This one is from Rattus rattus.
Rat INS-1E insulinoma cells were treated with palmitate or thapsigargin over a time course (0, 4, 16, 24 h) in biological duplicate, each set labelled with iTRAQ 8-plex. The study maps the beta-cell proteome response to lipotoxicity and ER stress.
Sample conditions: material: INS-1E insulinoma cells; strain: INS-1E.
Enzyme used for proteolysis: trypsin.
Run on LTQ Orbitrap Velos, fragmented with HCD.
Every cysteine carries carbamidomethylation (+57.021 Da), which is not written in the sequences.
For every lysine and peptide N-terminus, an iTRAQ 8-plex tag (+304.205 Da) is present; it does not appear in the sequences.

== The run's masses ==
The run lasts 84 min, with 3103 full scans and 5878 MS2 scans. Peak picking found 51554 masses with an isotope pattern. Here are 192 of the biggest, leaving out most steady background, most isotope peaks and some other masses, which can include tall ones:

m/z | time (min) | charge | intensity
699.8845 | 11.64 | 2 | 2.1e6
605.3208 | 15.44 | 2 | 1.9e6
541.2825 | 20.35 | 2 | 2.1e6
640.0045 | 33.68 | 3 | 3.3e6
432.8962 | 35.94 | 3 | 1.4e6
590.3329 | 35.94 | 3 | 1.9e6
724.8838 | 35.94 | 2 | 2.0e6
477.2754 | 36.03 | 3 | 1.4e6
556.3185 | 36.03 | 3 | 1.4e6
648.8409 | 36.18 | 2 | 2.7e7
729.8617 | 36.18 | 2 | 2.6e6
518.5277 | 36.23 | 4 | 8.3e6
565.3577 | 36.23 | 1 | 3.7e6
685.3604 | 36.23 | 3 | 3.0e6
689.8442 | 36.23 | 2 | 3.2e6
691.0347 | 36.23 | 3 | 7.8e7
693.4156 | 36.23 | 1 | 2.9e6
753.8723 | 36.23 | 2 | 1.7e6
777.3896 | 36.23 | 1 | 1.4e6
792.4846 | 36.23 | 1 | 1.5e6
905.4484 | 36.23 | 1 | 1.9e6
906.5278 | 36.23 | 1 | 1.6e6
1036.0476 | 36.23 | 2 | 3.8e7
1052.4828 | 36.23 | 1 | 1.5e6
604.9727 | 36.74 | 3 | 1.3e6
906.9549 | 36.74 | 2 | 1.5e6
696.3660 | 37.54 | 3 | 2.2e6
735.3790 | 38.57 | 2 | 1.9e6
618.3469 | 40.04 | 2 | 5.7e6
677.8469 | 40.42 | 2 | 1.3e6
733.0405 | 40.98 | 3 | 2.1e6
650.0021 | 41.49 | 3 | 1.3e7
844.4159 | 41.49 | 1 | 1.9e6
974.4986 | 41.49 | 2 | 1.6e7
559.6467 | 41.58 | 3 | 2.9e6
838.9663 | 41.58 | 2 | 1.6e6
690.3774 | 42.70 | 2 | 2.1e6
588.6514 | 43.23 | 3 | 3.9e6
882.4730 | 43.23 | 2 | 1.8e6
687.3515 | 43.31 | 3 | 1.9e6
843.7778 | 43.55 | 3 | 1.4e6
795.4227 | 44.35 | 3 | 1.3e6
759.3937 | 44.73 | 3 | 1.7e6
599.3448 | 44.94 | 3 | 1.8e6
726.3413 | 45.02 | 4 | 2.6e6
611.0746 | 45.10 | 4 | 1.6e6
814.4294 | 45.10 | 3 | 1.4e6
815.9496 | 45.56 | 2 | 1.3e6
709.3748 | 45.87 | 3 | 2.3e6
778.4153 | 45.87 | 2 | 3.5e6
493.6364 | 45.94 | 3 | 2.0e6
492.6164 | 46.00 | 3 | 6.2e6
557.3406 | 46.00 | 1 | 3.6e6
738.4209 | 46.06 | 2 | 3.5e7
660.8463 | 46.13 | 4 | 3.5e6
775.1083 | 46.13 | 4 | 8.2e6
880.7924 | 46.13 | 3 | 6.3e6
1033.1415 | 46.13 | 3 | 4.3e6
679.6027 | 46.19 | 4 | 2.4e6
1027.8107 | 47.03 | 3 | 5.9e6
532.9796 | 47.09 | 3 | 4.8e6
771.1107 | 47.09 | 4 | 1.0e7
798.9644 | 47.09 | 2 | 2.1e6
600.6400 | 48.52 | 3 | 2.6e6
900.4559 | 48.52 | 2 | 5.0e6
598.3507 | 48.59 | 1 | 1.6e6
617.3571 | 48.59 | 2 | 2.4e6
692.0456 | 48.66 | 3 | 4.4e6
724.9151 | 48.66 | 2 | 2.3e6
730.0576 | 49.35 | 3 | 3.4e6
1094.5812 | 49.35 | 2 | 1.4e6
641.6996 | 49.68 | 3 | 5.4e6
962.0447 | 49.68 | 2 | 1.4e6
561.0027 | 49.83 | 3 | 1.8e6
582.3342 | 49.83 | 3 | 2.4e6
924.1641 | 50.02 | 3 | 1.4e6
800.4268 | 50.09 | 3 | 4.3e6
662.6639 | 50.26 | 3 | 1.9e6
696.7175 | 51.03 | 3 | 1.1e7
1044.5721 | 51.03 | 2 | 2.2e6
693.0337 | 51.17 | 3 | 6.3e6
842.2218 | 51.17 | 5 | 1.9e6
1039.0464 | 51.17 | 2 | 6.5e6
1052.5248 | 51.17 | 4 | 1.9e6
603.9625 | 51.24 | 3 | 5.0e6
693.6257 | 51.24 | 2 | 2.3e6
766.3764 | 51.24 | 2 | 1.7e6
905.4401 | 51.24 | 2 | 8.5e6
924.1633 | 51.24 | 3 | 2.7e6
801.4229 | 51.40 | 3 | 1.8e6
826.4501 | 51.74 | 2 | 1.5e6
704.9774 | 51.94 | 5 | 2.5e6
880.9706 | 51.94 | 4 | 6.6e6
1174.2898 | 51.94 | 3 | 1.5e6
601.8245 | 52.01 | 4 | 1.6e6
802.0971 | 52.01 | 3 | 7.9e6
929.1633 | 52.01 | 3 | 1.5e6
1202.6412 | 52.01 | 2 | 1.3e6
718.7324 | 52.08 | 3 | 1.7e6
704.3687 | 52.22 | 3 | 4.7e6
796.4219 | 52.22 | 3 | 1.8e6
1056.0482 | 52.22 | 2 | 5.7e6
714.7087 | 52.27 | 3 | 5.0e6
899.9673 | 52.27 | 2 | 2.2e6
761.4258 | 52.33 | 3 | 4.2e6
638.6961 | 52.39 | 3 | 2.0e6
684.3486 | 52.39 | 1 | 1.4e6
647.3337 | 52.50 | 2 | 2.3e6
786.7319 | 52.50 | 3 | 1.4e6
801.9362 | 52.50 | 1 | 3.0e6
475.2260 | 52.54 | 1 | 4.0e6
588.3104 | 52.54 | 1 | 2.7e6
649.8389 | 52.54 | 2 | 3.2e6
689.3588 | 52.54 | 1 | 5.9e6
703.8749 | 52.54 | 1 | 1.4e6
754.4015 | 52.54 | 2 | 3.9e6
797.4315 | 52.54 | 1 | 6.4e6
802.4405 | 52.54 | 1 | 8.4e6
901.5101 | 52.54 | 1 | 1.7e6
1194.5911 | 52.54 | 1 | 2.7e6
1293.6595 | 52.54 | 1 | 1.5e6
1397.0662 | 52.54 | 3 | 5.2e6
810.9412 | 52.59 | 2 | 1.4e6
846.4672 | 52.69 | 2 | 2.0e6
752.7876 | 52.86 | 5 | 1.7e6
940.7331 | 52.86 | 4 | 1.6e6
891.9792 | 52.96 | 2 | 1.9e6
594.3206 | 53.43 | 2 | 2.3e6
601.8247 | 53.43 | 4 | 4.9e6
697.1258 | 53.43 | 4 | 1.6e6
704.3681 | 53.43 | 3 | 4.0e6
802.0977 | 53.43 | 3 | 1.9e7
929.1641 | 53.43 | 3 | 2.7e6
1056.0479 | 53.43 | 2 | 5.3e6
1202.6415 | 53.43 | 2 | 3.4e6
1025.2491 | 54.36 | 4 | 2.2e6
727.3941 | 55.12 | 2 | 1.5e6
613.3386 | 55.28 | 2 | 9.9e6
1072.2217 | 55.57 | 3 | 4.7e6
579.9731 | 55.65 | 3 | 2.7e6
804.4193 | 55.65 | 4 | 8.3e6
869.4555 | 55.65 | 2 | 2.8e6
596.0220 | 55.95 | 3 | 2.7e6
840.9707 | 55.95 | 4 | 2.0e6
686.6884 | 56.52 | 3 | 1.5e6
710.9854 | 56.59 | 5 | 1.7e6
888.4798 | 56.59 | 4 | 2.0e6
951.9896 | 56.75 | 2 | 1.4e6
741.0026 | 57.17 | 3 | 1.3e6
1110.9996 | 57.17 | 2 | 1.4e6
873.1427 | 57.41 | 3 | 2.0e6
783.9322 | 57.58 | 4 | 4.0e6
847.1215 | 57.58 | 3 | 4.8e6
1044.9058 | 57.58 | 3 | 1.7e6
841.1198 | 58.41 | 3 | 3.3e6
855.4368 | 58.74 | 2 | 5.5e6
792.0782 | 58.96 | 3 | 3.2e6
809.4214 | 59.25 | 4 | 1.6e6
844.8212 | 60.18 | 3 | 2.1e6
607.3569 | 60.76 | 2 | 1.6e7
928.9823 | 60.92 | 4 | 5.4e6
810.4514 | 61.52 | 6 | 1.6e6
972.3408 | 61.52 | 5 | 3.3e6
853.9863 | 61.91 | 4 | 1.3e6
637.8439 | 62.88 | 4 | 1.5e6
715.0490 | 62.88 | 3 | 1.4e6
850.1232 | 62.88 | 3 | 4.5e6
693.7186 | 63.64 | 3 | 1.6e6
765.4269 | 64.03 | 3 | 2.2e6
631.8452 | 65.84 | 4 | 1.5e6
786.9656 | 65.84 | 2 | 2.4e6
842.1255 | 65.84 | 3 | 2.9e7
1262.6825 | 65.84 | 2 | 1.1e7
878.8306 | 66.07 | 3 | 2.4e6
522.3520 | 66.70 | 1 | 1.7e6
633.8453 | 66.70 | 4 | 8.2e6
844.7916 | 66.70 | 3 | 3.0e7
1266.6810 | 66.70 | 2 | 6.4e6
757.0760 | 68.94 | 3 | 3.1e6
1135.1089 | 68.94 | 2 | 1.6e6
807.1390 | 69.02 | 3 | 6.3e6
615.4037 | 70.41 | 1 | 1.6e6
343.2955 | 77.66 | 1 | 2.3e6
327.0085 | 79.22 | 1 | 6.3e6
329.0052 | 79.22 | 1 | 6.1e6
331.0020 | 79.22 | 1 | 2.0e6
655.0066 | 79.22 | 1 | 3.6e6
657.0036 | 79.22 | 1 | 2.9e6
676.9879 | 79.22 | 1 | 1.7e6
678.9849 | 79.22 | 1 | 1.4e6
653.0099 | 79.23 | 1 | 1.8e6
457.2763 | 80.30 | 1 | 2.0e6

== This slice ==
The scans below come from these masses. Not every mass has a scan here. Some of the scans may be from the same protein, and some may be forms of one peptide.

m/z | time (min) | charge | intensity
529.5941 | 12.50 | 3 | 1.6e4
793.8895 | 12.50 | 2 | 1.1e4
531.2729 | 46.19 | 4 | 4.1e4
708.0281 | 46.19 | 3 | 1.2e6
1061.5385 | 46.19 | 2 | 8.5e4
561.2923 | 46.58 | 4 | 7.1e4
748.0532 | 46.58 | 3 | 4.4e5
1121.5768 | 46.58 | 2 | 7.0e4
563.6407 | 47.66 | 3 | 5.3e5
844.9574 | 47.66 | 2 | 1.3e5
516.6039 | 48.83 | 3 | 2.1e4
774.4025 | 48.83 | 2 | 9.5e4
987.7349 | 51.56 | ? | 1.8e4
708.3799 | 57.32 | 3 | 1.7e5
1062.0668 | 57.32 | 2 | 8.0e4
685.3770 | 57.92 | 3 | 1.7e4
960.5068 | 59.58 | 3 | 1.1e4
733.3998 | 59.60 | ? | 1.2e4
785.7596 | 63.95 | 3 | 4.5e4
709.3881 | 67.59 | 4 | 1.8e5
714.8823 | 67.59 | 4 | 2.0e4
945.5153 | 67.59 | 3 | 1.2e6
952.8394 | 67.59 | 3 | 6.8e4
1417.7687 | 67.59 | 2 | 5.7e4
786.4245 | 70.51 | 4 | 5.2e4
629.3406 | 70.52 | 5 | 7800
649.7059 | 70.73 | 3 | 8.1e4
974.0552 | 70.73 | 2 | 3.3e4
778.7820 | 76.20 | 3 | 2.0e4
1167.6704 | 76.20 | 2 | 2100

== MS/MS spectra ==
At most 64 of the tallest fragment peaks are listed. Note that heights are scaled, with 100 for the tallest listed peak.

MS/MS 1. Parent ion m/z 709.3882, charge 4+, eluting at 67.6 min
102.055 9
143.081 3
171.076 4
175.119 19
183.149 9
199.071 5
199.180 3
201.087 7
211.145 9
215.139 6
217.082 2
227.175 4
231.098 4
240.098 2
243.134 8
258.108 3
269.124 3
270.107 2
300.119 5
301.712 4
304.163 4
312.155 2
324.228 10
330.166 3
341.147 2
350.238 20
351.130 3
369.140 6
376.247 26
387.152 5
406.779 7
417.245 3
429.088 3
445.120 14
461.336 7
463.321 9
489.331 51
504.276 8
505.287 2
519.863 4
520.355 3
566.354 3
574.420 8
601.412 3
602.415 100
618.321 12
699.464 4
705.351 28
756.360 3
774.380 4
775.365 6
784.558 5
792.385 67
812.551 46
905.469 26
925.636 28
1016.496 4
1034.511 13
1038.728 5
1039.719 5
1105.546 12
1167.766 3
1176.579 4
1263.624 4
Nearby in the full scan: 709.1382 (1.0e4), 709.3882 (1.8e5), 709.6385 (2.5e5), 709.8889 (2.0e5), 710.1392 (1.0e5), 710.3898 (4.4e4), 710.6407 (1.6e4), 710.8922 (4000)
Top candidate: ALLPLLLESSTESAAEISSNSLER, 0.99
Protein: E3 ubiquitin-protein ligase UBR4 (Ubr4, Q2TL32, Rattus norvegicus)
Assignments:
102.055 9 imm(E)
143.081 3 int. AA
171.076 4 ?
175.119 19 y1
183.149 9 int. LP-CO
199.071 5 int. ES-H2O
199.180 3 int. LL-CO
201.087 7 int. AE
211.145 9 int. LP
215.139 6 int. LE-CO
217.082 2 int. ES
227.175 4 int. LL
231.098 4 int. TE
240.098 2 ?
243.134 8 int. LE
258.108 3 ?
269.124 3 ?
270.107 2 ?
300.119 5 ?
301.712 4 ?
304.163 4 y2
312.155 2 int. LES-H2O
324.228 10 int. LLP
330.166 3 int. LES
341.147 2 ?
350.238 20 ?
351.130 3 ?
369.140 6 ?
376.247 26 b1
387.152 5 ?
406.779 7 ?
417.245 3 y3
429.088 3 ?
445.120 14 ?
461.336 7 a2
463.321 9 ?
489.331 51 b2
504.276 8 y4
505.287 2 y4 isotope
519.863 4 ?
520.355 3 ?
566.354 3 int. PLLLE
574.420 8 a3
601.412 3 ?
602.415 100 b3
618.321 12 y5
699.464 4 b4
705.351 28 y6
756.360 3 ?
774.380 4 y7-H2O
775.365 6 y7-NH3
784.558 5 a5
792.385 67 y7
812.551 46 b5
905.469 26 y8
925.636 28 b6
1016.496 4 y9-H2O
1034.511 13 y9
1038.728 5 b7
1039.719 5 b7 isotope
1105.546 12 y10
1167.766 3 b8
1176.579 4 y11
1263.624 4 y12

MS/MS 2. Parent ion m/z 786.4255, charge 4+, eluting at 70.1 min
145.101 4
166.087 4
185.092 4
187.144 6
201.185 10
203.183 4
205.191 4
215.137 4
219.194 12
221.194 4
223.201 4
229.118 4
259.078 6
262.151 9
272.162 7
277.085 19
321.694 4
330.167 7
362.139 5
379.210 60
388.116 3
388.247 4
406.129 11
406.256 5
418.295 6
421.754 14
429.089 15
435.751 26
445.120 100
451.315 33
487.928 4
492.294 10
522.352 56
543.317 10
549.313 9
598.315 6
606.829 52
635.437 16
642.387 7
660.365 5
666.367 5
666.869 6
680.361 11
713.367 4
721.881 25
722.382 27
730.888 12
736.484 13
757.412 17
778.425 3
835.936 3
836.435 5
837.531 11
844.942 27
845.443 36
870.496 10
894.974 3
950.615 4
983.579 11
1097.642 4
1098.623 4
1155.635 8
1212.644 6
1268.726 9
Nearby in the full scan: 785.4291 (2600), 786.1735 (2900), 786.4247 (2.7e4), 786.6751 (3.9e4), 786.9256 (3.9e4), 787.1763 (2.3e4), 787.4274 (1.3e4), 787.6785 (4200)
Top candidate: THVDILNDFTLDVM(+15.99)EELTTLAK, 0.99
Protein: Uridine 5'-monophosphate synthase (Umps, A0ABK0M2N2, Rattus norvegicus)
Assignments:
145.101 4 ?
166.087 4 ?
185.092 4 ?
187.144 6 int. TL-CO
201.185 10 ?
203.183 4 ?
205.191 4 ?
215.137 4 int. TL
219.194 12 ?
221.194 4 ?
223.201 4 ?
229.118 4 int. DI
259.078 6 int. M(+15.99)E-H2O
262.151 9 ?
272.162 7 b2 2+
277.085 19 int. M(+15.99)E
321.694 4 b3 2+
330.167 7 int. TLD
362.139 5 int. DVM(+15.99)
379.210 60 b4 2+
388.116 3 int. M(+15.99)EE-H2O
388.247 4 ?
406.129 11 int. M(+15.99)EE
406.256 5 b1
418.295 6 ?
421.754 14 ?
429.089 15 ?
435.751 26 b5 2+
445.120 100 ?
451.315 33 y1
487.928 4 ?
492.294 10 b6 2+
522.352 56 y2
543.317 10 b2
549.313 9 b7 2+
598.315 6 b8-NH3 2+
606.829 52 b8 2+
635.437 16 y3
642.387 7 b3
660.365 5 ?
666.367 5 ?
666.869 6 ?
680.361 11 b9 2+
713.367 4 ?
721.881 25 b10-H2O 2+
722.382 27 b10-H2O 2+ isotope
730.888 12 b10 2+
736.484 13 y4
757.412 17 b4
778.425 3 b11-H2O 2+
835.936 3 b12-H2O 2+
836.435 5 b12-NH3 2+
837.531 11 y5
844.942 27 b12 2+
845.443 36 b12 2+ isotope
870.496 10 b5
894.974 3 ?
950.615 4 y6
983.579 11 b6
1097.642 4 ?
1098.623 4 ?
1155.635 8 ?
1212.644 6 b8
1268.726 9 ?

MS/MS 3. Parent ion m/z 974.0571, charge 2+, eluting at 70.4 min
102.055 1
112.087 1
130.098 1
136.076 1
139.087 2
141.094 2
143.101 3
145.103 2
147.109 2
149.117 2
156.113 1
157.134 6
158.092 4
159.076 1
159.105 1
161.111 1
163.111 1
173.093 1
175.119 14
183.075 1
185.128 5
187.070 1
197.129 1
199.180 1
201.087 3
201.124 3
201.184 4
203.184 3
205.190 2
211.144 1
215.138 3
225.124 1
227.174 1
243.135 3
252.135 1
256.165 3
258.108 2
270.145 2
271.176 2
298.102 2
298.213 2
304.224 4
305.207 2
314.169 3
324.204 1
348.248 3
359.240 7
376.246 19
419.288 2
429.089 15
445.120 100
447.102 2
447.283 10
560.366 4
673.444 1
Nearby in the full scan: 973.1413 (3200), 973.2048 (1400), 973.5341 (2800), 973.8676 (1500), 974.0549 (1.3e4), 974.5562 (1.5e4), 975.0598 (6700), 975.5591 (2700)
Top candidate: AALLAELSSLEADALR, 0.80 or AALLREDRDVGSLAR picked at isotope +1, 0.10
Another sequence also explains some of the peaks.
Protein: UDP-N-acetylhexosamine pyrophosphorylase-like protein 1 (Uap1l1, B5DEH4, Rattus norvegicus), if the peptide is right
Assignments under the best match:
102.055 1 imm(E)
112.087 1 imm(R-NH3)
130.098 1 ?
136.076 1 ?
139.087 2 ?
141.094 2 ?
143.101 3 ?
145.103 2 ?
147.109 2 ?
149.117 2 ?
156.113 1 ?
157.134 6 ?
158.092 4 y1-NH3
159.076 1 ?
159.105 1 ?
161.111 1 ?
163.111 1 ?
173.093 1 ?
175.119 14 y1
183.075 1 ?
185.128 5 ?
187.070 1 ?
197.129 1 ?
199.180 1 ?
201.087 3 ?
201.124 3 ?
201.184 4 ?
203.184 3 ?
205.190 2 ?
211.144 1 ?
215.138 3 ?
225.124 1 ?
227.174 1 ?
243.135 3 ?
252.135 1 ?
256.165 3 ?
258.108 2 int. ADA
270.145 2 ?
271.176 2 y2-NH3
298.102 2 ?
298.213 2 int. ALL
304.224 4 ?
305.207 2 cleaved tag
314.169 3 int. LAE
324.204 1 ?
348.248 3 a1
359.240 7 y3
376.246 19 b1
419.288 2 a2
429.089 15 ?
445.120 100 ?
447.102 2 ?
447.283 10 b2
560.366 4 b3
673.444 1 b4

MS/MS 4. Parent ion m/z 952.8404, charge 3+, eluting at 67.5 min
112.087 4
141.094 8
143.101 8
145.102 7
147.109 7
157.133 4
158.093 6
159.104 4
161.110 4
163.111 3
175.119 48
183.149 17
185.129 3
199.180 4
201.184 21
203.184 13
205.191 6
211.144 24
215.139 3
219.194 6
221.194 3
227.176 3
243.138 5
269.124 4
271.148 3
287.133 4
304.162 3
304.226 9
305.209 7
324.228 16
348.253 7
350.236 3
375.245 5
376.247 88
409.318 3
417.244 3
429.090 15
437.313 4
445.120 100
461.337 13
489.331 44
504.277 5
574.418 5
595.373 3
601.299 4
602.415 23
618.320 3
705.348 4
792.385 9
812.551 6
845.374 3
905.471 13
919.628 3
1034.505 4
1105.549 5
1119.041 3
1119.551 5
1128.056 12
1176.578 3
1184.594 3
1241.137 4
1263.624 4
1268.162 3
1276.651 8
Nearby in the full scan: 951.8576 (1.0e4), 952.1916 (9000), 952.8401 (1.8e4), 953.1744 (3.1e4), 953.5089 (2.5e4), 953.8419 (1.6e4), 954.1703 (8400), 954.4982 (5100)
Relative to scan 1, the neutral mass is about 21.98 Da heavier. Recurring here: that scan's y5, y6, y7, y8, y9, y10, y11 and y12.
Top candidate: ALLPLLLESSTESAAEISSNSLER plus a sodium ion in place of a proton (+21.982 Da), site not determined, 0.90
Protein: E3 ubiquitin-protein ligase UBR4 (Ubr4, Q2TL32, Rattus norvegicus)
Assignments:
112.087 4 imm(R-NH3)
141.094 8 ?
143.101 8 ?
145.102 7 ?
147.109 7 ?
157.133 4 ?
158.093 6 y1-NH3
159.104 4 ?
161.110 4 ?
163.111 3 ?
175.119 48 y1
183.149 17 int. LP-CO
185.129 3 ?
199.180 4 int. LL-CO
201.184 21 ?
203.184 13 ?
205.191 6 ?
211.144 24 int. LP
215.139 3 int. EI-CO
219.194 6 ?
221.194 3 ?
227.176 3 int. LL
243.138 5 int. EI
269.124 4 ?
271.148 3 ?
287.133 4 y2-NH3
304.162 3 y2
304.226 9 ?
305.209 7 cleaved tag
324.228 16 int. LLP
348.253 7 a1
350.236 3 ?
375.245 5 ?
376.247 88 b1
409.318 3 ?
417.244 3 y3
429.090 15 ?
437.313 4 int. LLPL
445.120 100 ?
461.337 13 a2
489.331 44 b2
504.277 5 y4
574.418 5 a3
595.373 3 ?
601.299 4 y5-NH3
602.415 23 b3
618.320 3 y5
705.348 4 y6
792.385 9 y7
812.551 6 b5
845.374 3 ?
905.471 13 y8
919.628 3 ?
1034.505 4 y9
1105.549 5 y10
1119.041 3 y21-H2O 2+
1119.551 5 y21-NH3 2+
1128.056 12 y21 2+
1176.578 3 y11
1184.594 3 y22 2+
1241.137 4 y23 2+
1263.624 4 y12
1268.162 3 ?
1276.651 8 ?

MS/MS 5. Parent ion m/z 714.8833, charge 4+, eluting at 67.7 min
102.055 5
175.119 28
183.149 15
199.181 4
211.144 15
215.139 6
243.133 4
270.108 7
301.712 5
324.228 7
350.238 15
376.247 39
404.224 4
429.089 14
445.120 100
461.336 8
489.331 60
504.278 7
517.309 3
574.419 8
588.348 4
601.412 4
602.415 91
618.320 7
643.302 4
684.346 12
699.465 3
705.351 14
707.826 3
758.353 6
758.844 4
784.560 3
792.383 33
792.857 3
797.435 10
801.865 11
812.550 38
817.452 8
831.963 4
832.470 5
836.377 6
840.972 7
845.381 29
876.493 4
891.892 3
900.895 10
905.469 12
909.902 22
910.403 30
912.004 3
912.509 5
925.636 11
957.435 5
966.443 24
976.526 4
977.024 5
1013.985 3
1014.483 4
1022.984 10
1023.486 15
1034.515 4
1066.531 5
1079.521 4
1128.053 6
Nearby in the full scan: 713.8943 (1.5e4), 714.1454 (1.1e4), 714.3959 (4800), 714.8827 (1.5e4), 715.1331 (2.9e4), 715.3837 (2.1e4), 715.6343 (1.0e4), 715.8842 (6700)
The same neutral mass as scan 4, at another charge and at about the same time. A modification may sit on another residue here, which would move the fragments between the two sites. Shared peaks include that scan's y1, y4, y5, y6, y7, y8, y9 and y21 2+.
Top candidate: ALLPLLLESSTESAAEISSNSLER with a sodium ion in place of a proton (+21.982 Da) (unlocalised), 0.90
Protein: E3 ubiquitin-protein ligase UBR4 (Ubr4, Q2TL32, Rattus norvegicus)
Assignments:
102.055 5 imm(E)
175.119 28 y1
183.149 15 int. LP-CO
199.181 4 ?
211.144 15 int. LP
215.139 6 int. LE-CO
243.133 4 int. LE
270.108 7 ?
301.712 5 ?
324.228 7 int. LLP
350.238 15 ?
376.247 39 b1
404.224 4 ?
429.089 14 ?
445.120 100 ?
461.336 8 a2
489.331 60 b2
504.278 7 y4
517.309 3 ?
574.419 8 a3
588.348 4 ?
601.412 4 ?
602.415 91 b3
618.320 7 y5
643.302 4 ?
684.346 12 ?
699.465 3 b4
705.351 14 y6
707.826 3 y13 2+
758.353 6 y14 2+
758.844 4 y14 2+ isotope
784.560 3 a5
792.383 33 y7
792.857 3 y15-H2O 2+
797.435 10 ?
801.865 11 y15 2+
812.550 38 b5
817.452 8 ?
831.963 4 ?
832.470 5 ?
836.377 6 y16-H2O 2+
840.972 7 ?
845.381 29 y16 2+
876.493 4 ?
891.892 3 ?
900.895 10 y17-H2O 2+
905.469 12 y8
909.902 22 y17 2+
910.403 30 y17 2+ isotope
912.004 3 ?
912.509 5 ?
925.636 11 b6
957.435 5 y18-H2O 2+
966.443 24 y18 2+
976.526 4 ?
977.024 5 ?
1013.985 3 y19-H2O 2+
1014.483 4 y19-NH3 2+
1022.984 10 y19 2+
1023.486 15 y19 2+ isotope
1034.515 4 y9
1066.531 5 ?
1079.521 4 y20 2+
1128.053 6 y21 2+

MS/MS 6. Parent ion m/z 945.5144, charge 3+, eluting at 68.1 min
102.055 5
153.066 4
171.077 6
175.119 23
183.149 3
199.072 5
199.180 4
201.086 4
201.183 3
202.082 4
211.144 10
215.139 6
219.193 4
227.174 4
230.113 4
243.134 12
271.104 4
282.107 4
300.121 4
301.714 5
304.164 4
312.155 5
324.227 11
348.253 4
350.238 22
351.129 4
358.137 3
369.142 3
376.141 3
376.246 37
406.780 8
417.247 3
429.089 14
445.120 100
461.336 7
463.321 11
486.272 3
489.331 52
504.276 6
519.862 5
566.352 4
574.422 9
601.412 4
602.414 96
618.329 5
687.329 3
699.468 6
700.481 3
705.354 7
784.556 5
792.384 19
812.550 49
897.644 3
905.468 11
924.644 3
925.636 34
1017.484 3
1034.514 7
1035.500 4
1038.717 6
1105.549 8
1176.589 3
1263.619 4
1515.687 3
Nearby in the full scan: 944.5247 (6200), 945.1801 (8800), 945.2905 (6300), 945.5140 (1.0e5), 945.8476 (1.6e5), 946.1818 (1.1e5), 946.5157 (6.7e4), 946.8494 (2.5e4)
Same neutral mass as scan 1, at another charge and at about the same time. Recurring here: that scan's y5, y6, y7, y8, y9, y10, y11 and y12.
Top candidate: ALLPLLLESSTESAAEISSNSLER, 0.99
Protein: E3 ubiquitin-protein ligase UBR4 (Ubr4, Q2TL32, Rattus norvegicus)
Assignments:
102.055 5 imm(E)
153.066 4 ?
171.077 6 ?
175.119 23 y1
183.149 3 int. LP-CO
199.072 5 ?
199.180 4 int. LL-CO
201.086 4 int. AE
201.183 3 ?
202.082 4 int. SN
211.144 10 int. LP
215.139 6 int. LE-CO
219.193 4 ?
227.174 4 int. LL
230.113 4 int. SAA
243.134 12 int. LE
271.104 4 ?
282.107 4 ?
300.121 4 ?
301.714 5 ?
304.164 4 y2
312.155 5 ?
324.227 11 int. LLP
348.253 4 a1
350.238 22 ?
351.129 4 ?
358.137 3 ?
369.142 3 ?
376.141 3 int. SSNS
376.246 37 b1
406.780 8 ?
417.247 3 y3
429.089 14 ?
445.120 100 ?
461.336 7 a2
463.321 11 ?
486.272 3 y4-H2O
489.331 52 b2
504.276 6 y4
519.862 5 ?
566.352 4 int. PLLLE
574.422 9 a3
601.412 4 ?
602.414 96 b3
618.329 5 y5
687.329 3 y6-H2O
699.468 6 b4
700.481 3 b4 isotope
705.354 7 y6
784.556 5 a5
792.384 19 y7
812.550 49 b5
897.644 3 a6
905.468 11 y8
924.644 3 ?
925.636 34 b6
1017.484 3 y9-NH3
1034.514 7 y9
1035.500 4 y9 isotope
1038.717 6 b7
1105.549 8 y10
1176.589 3 y11
1263.619 4 y12
1515.687 3 ?

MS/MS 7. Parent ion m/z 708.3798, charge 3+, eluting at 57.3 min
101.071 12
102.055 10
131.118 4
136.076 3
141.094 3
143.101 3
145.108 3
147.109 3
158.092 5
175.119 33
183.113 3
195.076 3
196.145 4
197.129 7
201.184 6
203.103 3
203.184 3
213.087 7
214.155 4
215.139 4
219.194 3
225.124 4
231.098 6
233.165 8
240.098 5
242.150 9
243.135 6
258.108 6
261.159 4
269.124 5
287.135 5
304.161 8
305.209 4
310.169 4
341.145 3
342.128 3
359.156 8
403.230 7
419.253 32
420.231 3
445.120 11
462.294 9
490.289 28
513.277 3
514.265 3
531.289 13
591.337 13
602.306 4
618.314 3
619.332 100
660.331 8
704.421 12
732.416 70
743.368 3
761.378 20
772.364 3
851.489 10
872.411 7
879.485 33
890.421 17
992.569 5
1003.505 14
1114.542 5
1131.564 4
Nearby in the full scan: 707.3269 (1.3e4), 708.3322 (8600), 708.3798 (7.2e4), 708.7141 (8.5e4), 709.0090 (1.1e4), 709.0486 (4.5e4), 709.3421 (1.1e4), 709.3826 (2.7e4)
Top candidate: NAELFLQLETEQVER, 0.99
Protein: SDS3 homolog, SIN3A corepressor complex component (Suds3, M0RBT5, Rattus norvegicus)
Assignments:
101.071 12 imm(Q)
102.055 10 imm(E)
131.118 4 ?
136.076 3 ?
141.094 3 ?
143.101 3 ?
145.108 3 ?
147.109 3 ?
158.092 5 y1-NH3
175.119 33 y1
183.113 3 ?
195.076 3 ?
196.145 4 ?
197.129 7 ?
201.184 6 ?
203.103 3 int. ET-CO
203.184 3 ?
213.087 7 int. ET-H2O
214.155 4 int. LQ-CO
215.139 4 int. EL-CO
219.194 3 ?
225.124 4 int. EL-H2O
231.098 6 int. ET
233.165 8 int. LF-CO
240.098 5 int. EQ-H2O
242.150 9 int. LQ
243.135 6 int. EL
258.108 6 int. EQ
261.159 4 int. LF
269.124 5 ?
287.135 5 y2-NH3
304.161 8 y2
305.209 4 cleaved tag
310.169 4 ?
341.145 3 int. TEQ-H2O
342.128 3 ?
359.156 8 int. TEQ
403.230 7 y3
419.253 32 b1
420.231 3 ?
445.120 11 ?
462.294 9 a2
490.289 28 b2
513.277 3 y4-H2O
514.265 3 y4-NH3
531.289 13 y4
591.337 13 a3
602.306 4 b3-NH3
618.314 3 ?
619.332 100 b3
660.331 8 y5
704.421 12 a4
732.416 70 b4
743.368 3 y6-H2O
761.378 20 y6
772.364 3 ?
851.489 10 a5
872.411 7 y7-H2O
879.485 33 b5
890.421 17 y7
992.569 5 b6
1003.505 14 y8
1114.542 5 y9-NH3
1131.564 4 y9

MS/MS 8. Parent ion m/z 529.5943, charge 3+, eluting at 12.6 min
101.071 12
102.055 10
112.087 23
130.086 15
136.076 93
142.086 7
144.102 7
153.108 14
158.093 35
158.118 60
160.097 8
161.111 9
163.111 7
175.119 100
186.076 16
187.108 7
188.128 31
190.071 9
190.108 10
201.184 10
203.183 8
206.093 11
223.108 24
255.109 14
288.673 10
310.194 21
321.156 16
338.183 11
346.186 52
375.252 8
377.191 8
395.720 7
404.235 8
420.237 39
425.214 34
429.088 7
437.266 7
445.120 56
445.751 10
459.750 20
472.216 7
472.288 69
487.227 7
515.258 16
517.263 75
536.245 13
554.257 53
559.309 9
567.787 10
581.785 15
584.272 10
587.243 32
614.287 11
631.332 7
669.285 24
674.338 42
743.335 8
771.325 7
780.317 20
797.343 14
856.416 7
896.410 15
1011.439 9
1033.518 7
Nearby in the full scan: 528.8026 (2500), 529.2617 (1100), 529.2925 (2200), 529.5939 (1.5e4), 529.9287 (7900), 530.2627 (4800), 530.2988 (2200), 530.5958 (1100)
Top candidate: DRDVQDESYR, 0.99
Protein: Pseudouridylate synthase 1 homolog (Pus1, Q4KM92, Rattus norvegicus)
Assignments:
101.071 12 imm(Q)
102.055 10 imm(E)
112.087 23 imm(R-NH3)
130.086 15 ?
136.076 93 imm(Y)
142.086 7 ?
144.102 7 ?
153.108 14 ?
158.093 35 y1-NH3
158.118 60 ?
160.097 8 ?
161.111 9 ?
163.111 7 ?
175.119 100 y1
186.076 16 ?
187.108 7 ?
188.128 31 ?
190.071 9 ?
190.108 10 ?
201.184 10 ?
203.183 8 ?
206.093 11 ?
223.108 24 ?
255.109 14 ?
288.673 10 b2 2+
310.194 21 ?
321.156 16 y2-NH3
338.183 11 y2
346.186 52 b3 2+
375.252 8 ?
377.191 8 ?
395.720 7 b4 2+
404.235 8 ?
420.237 39 b1
425.214 34 y3
429.088 7 ?
437.266 7 ?
445.120 56 ?
445.751 10 ?
459.750 20 b5 2+
472.216 7 ?
472.288 69 ?
487.227 7 ?
515.258 16 ?
517.263 75 b6 2+
536.245 13 y4-H2O
554.257 53 y4
559.309 9 b2-NH3
567.787 10 ?
581.785 15 b7 2+
584.272 10 y9 2+
587.243 32 ?
614.287 11 ?
631.332 7 ?
669.285 24 y5
674.338 42 b3-NH3
743.335 8 ?
771.325 7 ?
780.317 20 y6-NH3
797.343 14 y6
856.416 7 ?
896.410 15 y7
1011.439 9 y8
1033.518 7 b6

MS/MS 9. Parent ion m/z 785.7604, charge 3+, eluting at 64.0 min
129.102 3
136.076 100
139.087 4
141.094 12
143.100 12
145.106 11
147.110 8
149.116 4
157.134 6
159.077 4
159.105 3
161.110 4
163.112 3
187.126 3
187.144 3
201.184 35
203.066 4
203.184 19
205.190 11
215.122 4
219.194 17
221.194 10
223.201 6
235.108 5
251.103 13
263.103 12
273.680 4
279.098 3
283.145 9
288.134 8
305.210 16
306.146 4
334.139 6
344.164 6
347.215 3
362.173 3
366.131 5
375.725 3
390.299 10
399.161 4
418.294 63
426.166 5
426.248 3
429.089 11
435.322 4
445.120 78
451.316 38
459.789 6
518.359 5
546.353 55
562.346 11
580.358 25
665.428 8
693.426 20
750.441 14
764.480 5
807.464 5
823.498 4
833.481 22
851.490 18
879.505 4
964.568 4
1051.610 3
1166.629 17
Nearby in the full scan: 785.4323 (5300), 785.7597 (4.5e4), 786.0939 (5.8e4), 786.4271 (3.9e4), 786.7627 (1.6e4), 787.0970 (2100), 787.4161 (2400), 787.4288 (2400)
Top candidate: IQFGTLSDYFDALEK, 0.99
Protein: Alpha-mannosidase 2 (Man2a1, P28494, Rattus norvegicus)
Assignments:
129.102 3 ?
136.076 100 imm(Y)
139.087 4 ?
141.094 12 ?
143.100 12 ?
145.106 11 ?
147.110 8 ?
149.116 4 ?
157.134 6 ?
159.077 4 int. GT
159.105 3 ?
161.110 4 ?
163.112 3 ?
187.126 3 ?
187.144 3 ?
201.184 35 ?
203.066 4 int. SD
203.184 19 ?
205.190 11 ?
215.122 4 ?
219.194 17 ?
221.194 10 ?
223.201 6 ?
235.108 5 int. FD-CO
251.103 13 int. DY-CO
263.103 12 int. FD
273.680 4 ?
279.098 3 int. DY
283.145 9 ?
288.134 8 int. FGT-H2O
305.210 16 cleaved tag
306.146 4 int. FGT
334.139 6 int. FDA
344.164 6 ?
347.215 3 ?
362.173 3 ?
366.131 5 int. SDY
375.725 3 ?
390.299 10 a1
399.161 4 ?
418.294 63 b1
426.166 5 int. DYF
426.248 3 ?
429.089 11 ?
435.322 4 ?
445.120 78 ?
451.316 38 y1
459.789 6 ?
518.359 5 a2
546.353 55 b2
562.346 11 y2-H2O
580.358 25 y2
665.428 8 a3
693.426 20 b3
750.441 14 b4
764.480 5 y4
807.464 5 ?
823.498 4 a5
833.481 22 b5-H2O
851.490 18 b5
879.505 4 y5
964.568 4 b6
1051.610 3 b7
1166.629 17 b8

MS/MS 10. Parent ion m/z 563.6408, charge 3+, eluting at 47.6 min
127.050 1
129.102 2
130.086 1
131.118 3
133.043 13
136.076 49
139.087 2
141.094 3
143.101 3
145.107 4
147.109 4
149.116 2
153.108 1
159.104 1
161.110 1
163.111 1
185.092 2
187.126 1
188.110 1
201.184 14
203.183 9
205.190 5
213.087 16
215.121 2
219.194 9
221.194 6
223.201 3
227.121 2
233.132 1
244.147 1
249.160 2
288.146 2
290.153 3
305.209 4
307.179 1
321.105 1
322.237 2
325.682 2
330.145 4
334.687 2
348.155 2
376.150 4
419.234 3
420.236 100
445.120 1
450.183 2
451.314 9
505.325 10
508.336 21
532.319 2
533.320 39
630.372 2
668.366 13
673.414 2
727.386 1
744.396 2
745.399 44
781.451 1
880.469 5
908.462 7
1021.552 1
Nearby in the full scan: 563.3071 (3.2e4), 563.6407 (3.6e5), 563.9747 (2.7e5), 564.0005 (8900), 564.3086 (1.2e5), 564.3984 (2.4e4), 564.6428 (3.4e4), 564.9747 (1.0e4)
Top candidate: DIPDYLCGK, 0.99
Protein: E3 ubiquitin-protein ligase CHIP (Stub1, A6HD62, Rattus norvegicus)
Assignments:
127.050 1 ?
129.102 2 ?
130.086 1 ?
131.118 3 ?
133.043 13 imm(C(cam))
136.076 49 imm(Y)
139.087 2 ?
141.094 3 ?
143.101 3 ?
145.107 4 ?
147.109 4 ?
149.116 2 ?
153.108 1 ?
159.104 1 ?
161.110 1 ?
163.111 1 ?
185.092 2 int. PD-CO
187.126 1 ?
188.110 1 ?
201.184 14 ?
203.183 9 ?
205.190 5 ?
213.087 16 int. PD
215.121 2 ?
219.194 9 ?
221.194 6 ?
223.201 3 ?
227.121 2 ?
233.132 1 ?
244.147 1 ?
249.160 2 ?
288.146 2 ?
290.153 3 ?
305.209 4 cleaved tag
307.179 1 ?
321.105 1 ?
322.237 2 ?
325.682 2 ?
330.145 4 ?
334.687 2 y3 2+
348.155 2 ?
376.150 4 int. PDY
419.234 3 ?
420.236 100 b1
445.120 1 ?
450.183 2 ?
451.314 9 y1
505.325 10 a2
508.336 21 y2
532.319 2 ?
533.320 39 b2
630.372 2 b3
668.366 13 y3
673.414 2 ?
727.386 1 b4-H2O
744.396 2 ?
745.399 44 b4
781.451 1 y4
880.469 5 a5
908.462 7 b5
1021.552 1 b6

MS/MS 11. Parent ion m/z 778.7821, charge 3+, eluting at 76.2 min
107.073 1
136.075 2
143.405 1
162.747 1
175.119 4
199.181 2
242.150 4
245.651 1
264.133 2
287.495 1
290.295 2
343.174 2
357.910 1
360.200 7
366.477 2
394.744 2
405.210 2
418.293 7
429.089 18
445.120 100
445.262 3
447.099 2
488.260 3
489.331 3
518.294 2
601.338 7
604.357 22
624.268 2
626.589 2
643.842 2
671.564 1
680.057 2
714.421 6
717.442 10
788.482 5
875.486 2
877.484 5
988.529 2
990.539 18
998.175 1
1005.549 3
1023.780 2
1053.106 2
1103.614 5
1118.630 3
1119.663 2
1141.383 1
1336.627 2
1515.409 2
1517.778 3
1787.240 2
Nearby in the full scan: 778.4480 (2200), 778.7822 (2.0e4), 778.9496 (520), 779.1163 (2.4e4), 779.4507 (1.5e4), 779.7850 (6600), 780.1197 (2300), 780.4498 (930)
Top candidate: LADLASDLLLQYLLQGGAR, 0.99
Protein: Neurosecretory protein VGF (Vgf, P20156, Rattus norvegicus)
Assignments:
107.073 1 ?
136.075 2 imm(Y)
143.405 1 ?
162.747 1 ?
175.119 4 y1
199.181 2 ?
242.150 4 ?
245.651 1 ?
264.133 2 ?
287.495 1 ?
290.295 2 ?
343.174 2 y4-NH3
357.910 1 ?
360.200 7 y4
366.477 2 ?
394.744 2 ?
405.210 2 int. LQY
418.293 7 b1
429.089 18 ?
445.120 100 ?
445.262 3 ?
447.099 2 ?
488.260 3 y5
489.331 3 b2
518.294 2 int. LLQY
601.338 7 y6
604.357 22 b3
624.268 2 ?
626.589 2 ?
643.842 2 ?
671.564 1 ?
680.057 2 ?
714.421 6 y7
717.442 10 b4
788.482 5 b5
875.486 2 ?
877.484 5 y8
988.529 2 y9-NH3
990.539 18 b7
998.175 1 ?
1005.549 3 y9
1023.780 2 ?
1053.106 2 ?
1103.614 5 b8
1118.630 3 y10
1119.663 2 ?
1141.383 1 ?
1336.627 2 ?
1515.409 2 ?
1517.778 3 ?
1787.240 2 ?

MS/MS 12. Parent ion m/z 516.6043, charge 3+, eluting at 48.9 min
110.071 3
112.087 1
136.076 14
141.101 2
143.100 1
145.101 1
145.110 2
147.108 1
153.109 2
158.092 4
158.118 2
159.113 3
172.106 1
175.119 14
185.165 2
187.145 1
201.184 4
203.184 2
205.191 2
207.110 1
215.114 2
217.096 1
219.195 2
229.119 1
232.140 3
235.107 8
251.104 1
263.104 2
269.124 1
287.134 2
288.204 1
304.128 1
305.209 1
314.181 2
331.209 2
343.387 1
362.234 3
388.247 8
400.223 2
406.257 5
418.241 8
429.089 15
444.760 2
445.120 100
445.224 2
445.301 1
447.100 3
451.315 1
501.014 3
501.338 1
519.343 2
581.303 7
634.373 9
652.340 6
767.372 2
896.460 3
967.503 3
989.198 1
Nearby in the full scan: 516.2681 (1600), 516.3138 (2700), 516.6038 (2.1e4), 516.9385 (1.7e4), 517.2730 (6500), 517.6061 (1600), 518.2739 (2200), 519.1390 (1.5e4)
Top candidate: TIDFDAYSVGR, 0.99
Protein: Dihydropyrimidinase-related protein 1 (Crmp1, A0A8I6A2Y7, Rattus norvegicus)
Assignments:
110.071 3 ?
112.087 1 imm(R-NH3)
136.076 14 imm(Y)
141.101 2 ?
143.100 1 ?
145.101 1 ?
145.110 2 ?
147.108 1 ?
153.109 2 ?
158.092 4 y1-NH3
158.118 2 ?
159.113 3 ?
172.106 1 ?
175.119 14 y1
185.165 2 ?
187.145 1 ?
201.184 4 ?
203.184 2 ?
205.191 2 ?
207.110 1 ?
215.114 2 y2-NH3
217.096 1 ?
219.195 2 ?
229.119 1 ?
232.140 3 y2
235.107 8 ?
251.104 1 ?
263.104 2 ?
269.124 1 ?
287.134 2 ?
288.204 1 ?
304.128 1 ?
305.209 1 cleaved tag
314.181 2 y3-NH3
331.209 2 y3
343.387 1 ?
362.234 3 ?
388.247 8 ?
400.223 2 y4-H2O
406.257 5 b1
418.241 8 y4
429.089 15 ?
444.760 2 ?
445.120 100 ?
445.224 2 ?
445.301 1 ?
447.100 3 ?
451.315 1 ?
501.014 3 ?
501.338 1 b2-H2O
519.343 2 b2
581.303 7 y5
634.373 9 b3
652.340 6 y6
767.372 2 y7
896.460 3 b5
967.503 3 b6
989.198 1 ?

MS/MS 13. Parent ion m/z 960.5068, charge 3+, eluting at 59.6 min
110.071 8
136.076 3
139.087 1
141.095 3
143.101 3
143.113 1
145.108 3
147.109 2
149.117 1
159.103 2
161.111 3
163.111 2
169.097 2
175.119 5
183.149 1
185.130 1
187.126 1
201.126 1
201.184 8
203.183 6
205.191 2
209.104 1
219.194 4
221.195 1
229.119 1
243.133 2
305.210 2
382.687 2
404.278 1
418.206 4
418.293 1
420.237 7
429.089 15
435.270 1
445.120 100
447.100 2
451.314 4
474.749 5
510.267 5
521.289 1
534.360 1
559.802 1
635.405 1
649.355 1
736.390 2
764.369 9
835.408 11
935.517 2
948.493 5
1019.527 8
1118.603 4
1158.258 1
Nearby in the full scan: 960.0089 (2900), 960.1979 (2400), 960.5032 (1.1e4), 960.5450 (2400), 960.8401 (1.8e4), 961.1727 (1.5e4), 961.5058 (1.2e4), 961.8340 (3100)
Top candidate: DTQDALAVVIEVANHANDTM(+15.99)K, 0.90
Protein: FYVE, RhoGEF and PH domain containing 6 (Fgd6, A0A0G2K7L6, Rattus norvegicus)
Assignments:
110.071 8 imm(H)
136.076 3 ?
139.087 1 ?
141.095 3 ?
143.101 3 ?
143.113 1 ?
145.108 3 ?
147.109 2 ?
149.117 1 ?
159.103 2 ?
161.111 3 ?
163.111 2 ?
169.097 2 ?
175.119 5 ?
183.149 1 ?
185.130 1 ?
187.126 1 ?
201.126 1 ?
201.184 8 ?
203.183 6 ?
205.191 2 ?
209.104 1 ?
219.194 4 ?
221.195 1 ?
229.119 1 ?
243.133 2 ?
305.210 2 cleaved tag
382.687 2 ?
404.278 1 ?
418.206 4 ?
418.293 1 ?
420.237 7 b1
429.089 15 ?
435.270 1 ?
445.120 100 ?
447.100 2 ?
451.314 4 y1
474.749 5 ?
510.267 5 ?
521.289 1 b2
534.360 1 y2-CH4SO
559.802 1 ?
635.405 1 y3-CH4SO
649.355 1 ?
736.390 2 ?
764.369 9 b4
835.408 11 b5
935.517 2 y6-CH4SO
948.493 5 b6
1019.527 8 b7
1118.603 4 b8
1158.258 1 ?

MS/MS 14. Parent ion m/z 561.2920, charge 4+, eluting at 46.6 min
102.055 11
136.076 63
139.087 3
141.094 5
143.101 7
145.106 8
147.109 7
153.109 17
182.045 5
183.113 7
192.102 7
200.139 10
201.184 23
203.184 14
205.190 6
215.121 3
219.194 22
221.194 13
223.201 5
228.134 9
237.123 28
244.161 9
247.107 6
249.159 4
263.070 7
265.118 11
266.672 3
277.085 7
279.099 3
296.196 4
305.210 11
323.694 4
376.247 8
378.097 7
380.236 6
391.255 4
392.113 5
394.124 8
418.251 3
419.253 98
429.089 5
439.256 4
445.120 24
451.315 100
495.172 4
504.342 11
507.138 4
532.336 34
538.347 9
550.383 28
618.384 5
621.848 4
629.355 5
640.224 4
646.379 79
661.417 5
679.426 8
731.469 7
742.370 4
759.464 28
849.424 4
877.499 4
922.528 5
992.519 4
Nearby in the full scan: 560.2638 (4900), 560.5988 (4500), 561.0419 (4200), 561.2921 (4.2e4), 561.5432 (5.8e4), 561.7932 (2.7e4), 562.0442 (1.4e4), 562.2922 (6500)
Top candidate: NINIYTYDDM(+15.99)EVK, 0.99
Protein: Stathmin-2 (Stmn2, P21818, Rattus norvegicus)
Assignments:
102.055 11 imm(E)
136.076 63 imm(Y)
139.087 3 ?
141.094 5 ?
143.101 7 ?
145.106 8 ?
147.109 7 ?
153.109 17 ?
182.045 5 ?
183.113 7 ?
192.102 7 ?
200.139 10 int. IN-CO
201.184 23 ?
203.184 14 ?
205.190 6 ?
215.121 3 ?
219.194 22 ?
221.194 13 ?
223.201 5 ?
228.134 9 int. IN
237.123 28 int. YT-CO
244.161 9 ?
247.107 6 int. YT-H2O
249.159 4 ?
263.070 7 int. DM(+15.99)
265.118 11 int. YT
266.672 3 ?
277.085 7 int. M(+15.99)E
279.099 3 int. YD
296.196 4 ?
305.210 11 cleaved tag
323.694 4 ?
376.247 8 ?
378.097 7 int. DDM(+15.99)
380.236 6 ?
391.255 4 a1
392.113 5 int. DM(+15.99)E
394.124 8 int. YDD
418.251 3 ?
419.253 98 b1
429.089 5 ?
439.256 4 ?
445.120 24 ?
451.315 100 y1
495.172 4 int. TYDD
504.342 11 a2
507.138 4 int. DDM(+15.99)E
532.336 34 b2
538.347 9 ?
550.383 28 y2
618.384 5 a3
621.848 4 ?
629.355 5 b3-NH3
640.224 4 ?
646.379 79 b3
661.417 5 y3-H2O
679.426 8 y3
731.469 7 a4
742.370 4 ?
759.464 28 b4
849.424 4 ?
877.499 4 y5-CH4SO
922.528 5 b5
992.519 4 y6-CH4SO

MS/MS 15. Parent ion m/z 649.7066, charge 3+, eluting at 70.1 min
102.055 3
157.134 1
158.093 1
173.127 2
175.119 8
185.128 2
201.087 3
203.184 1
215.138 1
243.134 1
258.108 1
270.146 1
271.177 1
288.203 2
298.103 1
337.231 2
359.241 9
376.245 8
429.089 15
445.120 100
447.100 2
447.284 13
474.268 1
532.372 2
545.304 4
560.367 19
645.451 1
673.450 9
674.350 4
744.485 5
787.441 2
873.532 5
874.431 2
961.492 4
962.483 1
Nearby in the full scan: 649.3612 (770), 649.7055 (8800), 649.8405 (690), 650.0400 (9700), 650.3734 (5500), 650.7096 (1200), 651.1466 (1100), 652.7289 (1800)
Top candidate: AALLAELSSLEADALR, 0.99
Protein: UDP-N-acetylhexosamine pyrophosphorylase-like protein 1 (Uap1l1, B5DEH4, Rattus norvegicus)
Assignments:
102.055 3 imm(E)
157.134 1 int. AL-CO
158.093 1 y1-NH3
173.127 2 ?
175.119 8 y1
185.128 2 int. AL
201.087 3 int. AE
203.184 1 ?
215.138 1 int. EL-CO
243.134 1 int. EL
258.108 1 int. ADA
270.146 1 ?
271.177 1 y2-NH3
288.203 2 y2
298.103 1 ?
337.231 2 ?
359.241 9 y3
376.245 8 b1
429.089 15 ?
445.120 100 ?
447.100 2 ?
447.284 13 b2
474.268 1 y4
532.372 2 a3
545.304 4 y5
560.367 19 b3
645.451 1 a4
673.450 9 b4
674.350 4 y6
744.485 5 b5
787.441 2 y7
873.532 5 b6
874.431 2 ?
961.492 4 y9
962.483 1 y9 isotope

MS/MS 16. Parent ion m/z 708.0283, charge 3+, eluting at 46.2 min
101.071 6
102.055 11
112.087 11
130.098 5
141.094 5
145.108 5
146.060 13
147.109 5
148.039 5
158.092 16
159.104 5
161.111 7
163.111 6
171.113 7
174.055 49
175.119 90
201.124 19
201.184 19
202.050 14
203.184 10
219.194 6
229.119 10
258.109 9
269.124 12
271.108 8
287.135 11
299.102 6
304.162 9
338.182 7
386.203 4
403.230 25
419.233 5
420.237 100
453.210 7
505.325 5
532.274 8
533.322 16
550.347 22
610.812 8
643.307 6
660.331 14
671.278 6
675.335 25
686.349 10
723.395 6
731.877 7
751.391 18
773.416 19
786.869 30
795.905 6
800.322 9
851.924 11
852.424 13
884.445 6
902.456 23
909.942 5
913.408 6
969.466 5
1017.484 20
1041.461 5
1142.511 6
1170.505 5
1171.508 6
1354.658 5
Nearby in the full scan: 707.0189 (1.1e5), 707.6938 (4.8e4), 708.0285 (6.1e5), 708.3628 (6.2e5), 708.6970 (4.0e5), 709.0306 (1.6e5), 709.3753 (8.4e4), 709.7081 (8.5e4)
Top candidate: DIW(+31.99)PTRDEIQEVER, 0.90
Protein: Cytoplasmic aconitate hydratase (Aco1, Q63270, Rattus norvegicus)
Assignments:
101.071 6 imm(Q)
102.055 11 imm(E)
112.087 11 imm(R-NH3)
130.098 5 ?
141.094 5 ?
145.108 5 ?
146.060 13 ?
147.109 5 ?
148.039 5 ?
158.092 16 y1-NH3
159.104 5 ?
161.111 7 ?
163.111 6 ?
171.113 7 ?
174.055 49 ?
175.119 90 y1
201.124 19 int. EV-CO
201.184 19 ?
202.050 14 ?
203.184 10 ?
219.194 6 ?
229.119 10 int. EV
258.109 9 int. QE
269.124 12 ?
271.108 8 ?
287.135 11 y2-NH3
299.102 6 ?
304.162 9 y2
338.182 7 ?
386.203 4 y3-NH3
403.230 25 y3
419.233 5 ?
420.237 100 b1
453.210 7 ?
505.325 5 a2
532.274 8 y4
533.322 16 b2
550.347 22 ?
610.812 8 b7 2+
643.307 6 y5-NH3
660.331 14 y5
671.278 6 ?
675.335 25 b8 2+
686.349 10 y11 2+
723.395 6 a3
731.877 7 b9 2+
751.391 18 b3
773.416 19 y6
786.869 30 y12-NH3 2+
795.905 6 b10 2+
800.322 9 ?
851.924 11 y13 2+
852.424 13 y13 2+ isotope
884.445 6 y7-H2O
902.456 23 y7
909.942 5 ?
913.408 6 ?
969.466 5 ?
1017.484 20 y8
1041.461 5 ?
1142.511 6 ?
1170.505 5 ?
1171.508 6 ?
1354.658 5 y11-NH3

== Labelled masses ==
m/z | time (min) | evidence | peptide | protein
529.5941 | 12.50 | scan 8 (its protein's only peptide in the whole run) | DRDVQDESYR | Pus1 (rests on one peptide)
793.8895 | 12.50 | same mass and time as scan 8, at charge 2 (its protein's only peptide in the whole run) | DRDVQDESYR | Pus1 (rests on one peptide)
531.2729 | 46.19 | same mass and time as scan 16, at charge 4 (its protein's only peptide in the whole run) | DIW(+31.99)PTRDEIQEVER | Aco1 (rests on one peptide)
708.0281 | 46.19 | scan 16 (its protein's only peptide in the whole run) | DIW(+31.99)PTRDEIQEVER | Aco1 (rests on one peptide)
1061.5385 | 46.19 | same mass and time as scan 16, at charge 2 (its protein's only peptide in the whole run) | DIW(+31.99)PTRDEIQEVER | Aco1 (rests on one peptide)
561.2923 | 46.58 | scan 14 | NINIYTYDDM(+15.99)EVK | Stmn2
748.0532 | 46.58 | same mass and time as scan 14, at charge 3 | NINIYTYDDM(+15.99)EVK | Stmn2
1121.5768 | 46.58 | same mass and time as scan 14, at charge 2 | NINIYTYDDM(+15.99)EVK | Stmn2
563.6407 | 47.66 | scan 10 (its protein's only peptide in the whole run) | DIPDYLCGK | Stub1 (rests on one peptide)
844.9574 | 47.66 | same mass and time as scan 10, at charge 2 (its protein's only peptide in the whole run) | DIPDYLCGK | Stub1 (rests on one peptide)
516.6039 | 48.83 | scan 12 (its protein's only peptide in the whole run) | TIDFDAYSVGR | Crmp1 (rests on one peptide)
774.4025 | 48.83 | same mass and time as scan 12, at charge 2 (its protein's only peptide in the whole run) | TIDFDAYSVGR | Crmp1 (rests on one peptide)
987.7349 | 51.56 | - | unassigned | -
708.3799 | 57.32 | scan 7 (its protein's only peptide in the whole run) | NAELFLQLETEQVER | Suds3 (rests on one peptide)
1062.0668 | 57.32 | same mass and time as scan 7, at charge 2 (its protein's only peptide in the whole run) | NAELFLQLETEQVER | Suds3 (rests on one peptide)
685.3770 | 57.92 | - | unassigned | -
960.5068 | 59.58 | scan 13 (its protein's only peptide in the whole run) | DTQDALAVVIEVANHANDTM(+15.99)K | Fgd6 (rests on one peptide)
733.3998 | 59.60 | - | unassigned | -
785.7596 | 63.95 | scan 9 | IQFGTLSDYFDALEK | Man2a1
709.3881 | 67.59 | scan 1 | ALLPLLLESSTESAAEISSNSLER | Ubr4
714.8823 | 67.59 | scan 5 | ALLPLLLESSTESAAEISSNSLER plus a sodium ion in place of a proton (+21.982 Da), site not determined | Ubr4
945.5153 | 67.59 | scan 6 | ALLPLLLESSTESAAEISSNSLER | Ubr4
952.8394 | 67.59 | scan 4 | ALLPLLLESSTESAAEISSNSLER and a sodium ion in place of a proton (+21.982 Da), position not fixed by the fragments | Ubr4
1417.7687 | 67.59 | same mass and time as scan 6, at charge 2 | ALLPLLLESSTESAAEISSNSLER | Ubr4
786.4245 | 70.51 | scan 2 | THVDILNDFTLDVM(+15.99)EELTTLAK | Umps
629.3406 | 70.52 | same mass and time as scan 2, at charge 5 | THVDILNDFTLDVM(+15.99)EELTTLAK | Umps
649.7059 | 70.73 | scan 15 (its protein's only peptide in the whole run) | AALLAELSSLEADALR | Uap1l1 (rests on one peptide)
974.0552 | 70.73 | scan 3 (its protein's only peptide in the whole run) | AALLAELSSLEADALR (uncertain) | Uap1l1, if the peptide is right (rests on one peptide)
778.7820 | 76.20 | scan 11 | LADLASDLLLQYLLQGGAR | Vgf
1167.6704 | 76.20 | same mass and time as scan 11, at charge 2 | LADLASDLLLQYLLQGGAR | Vgf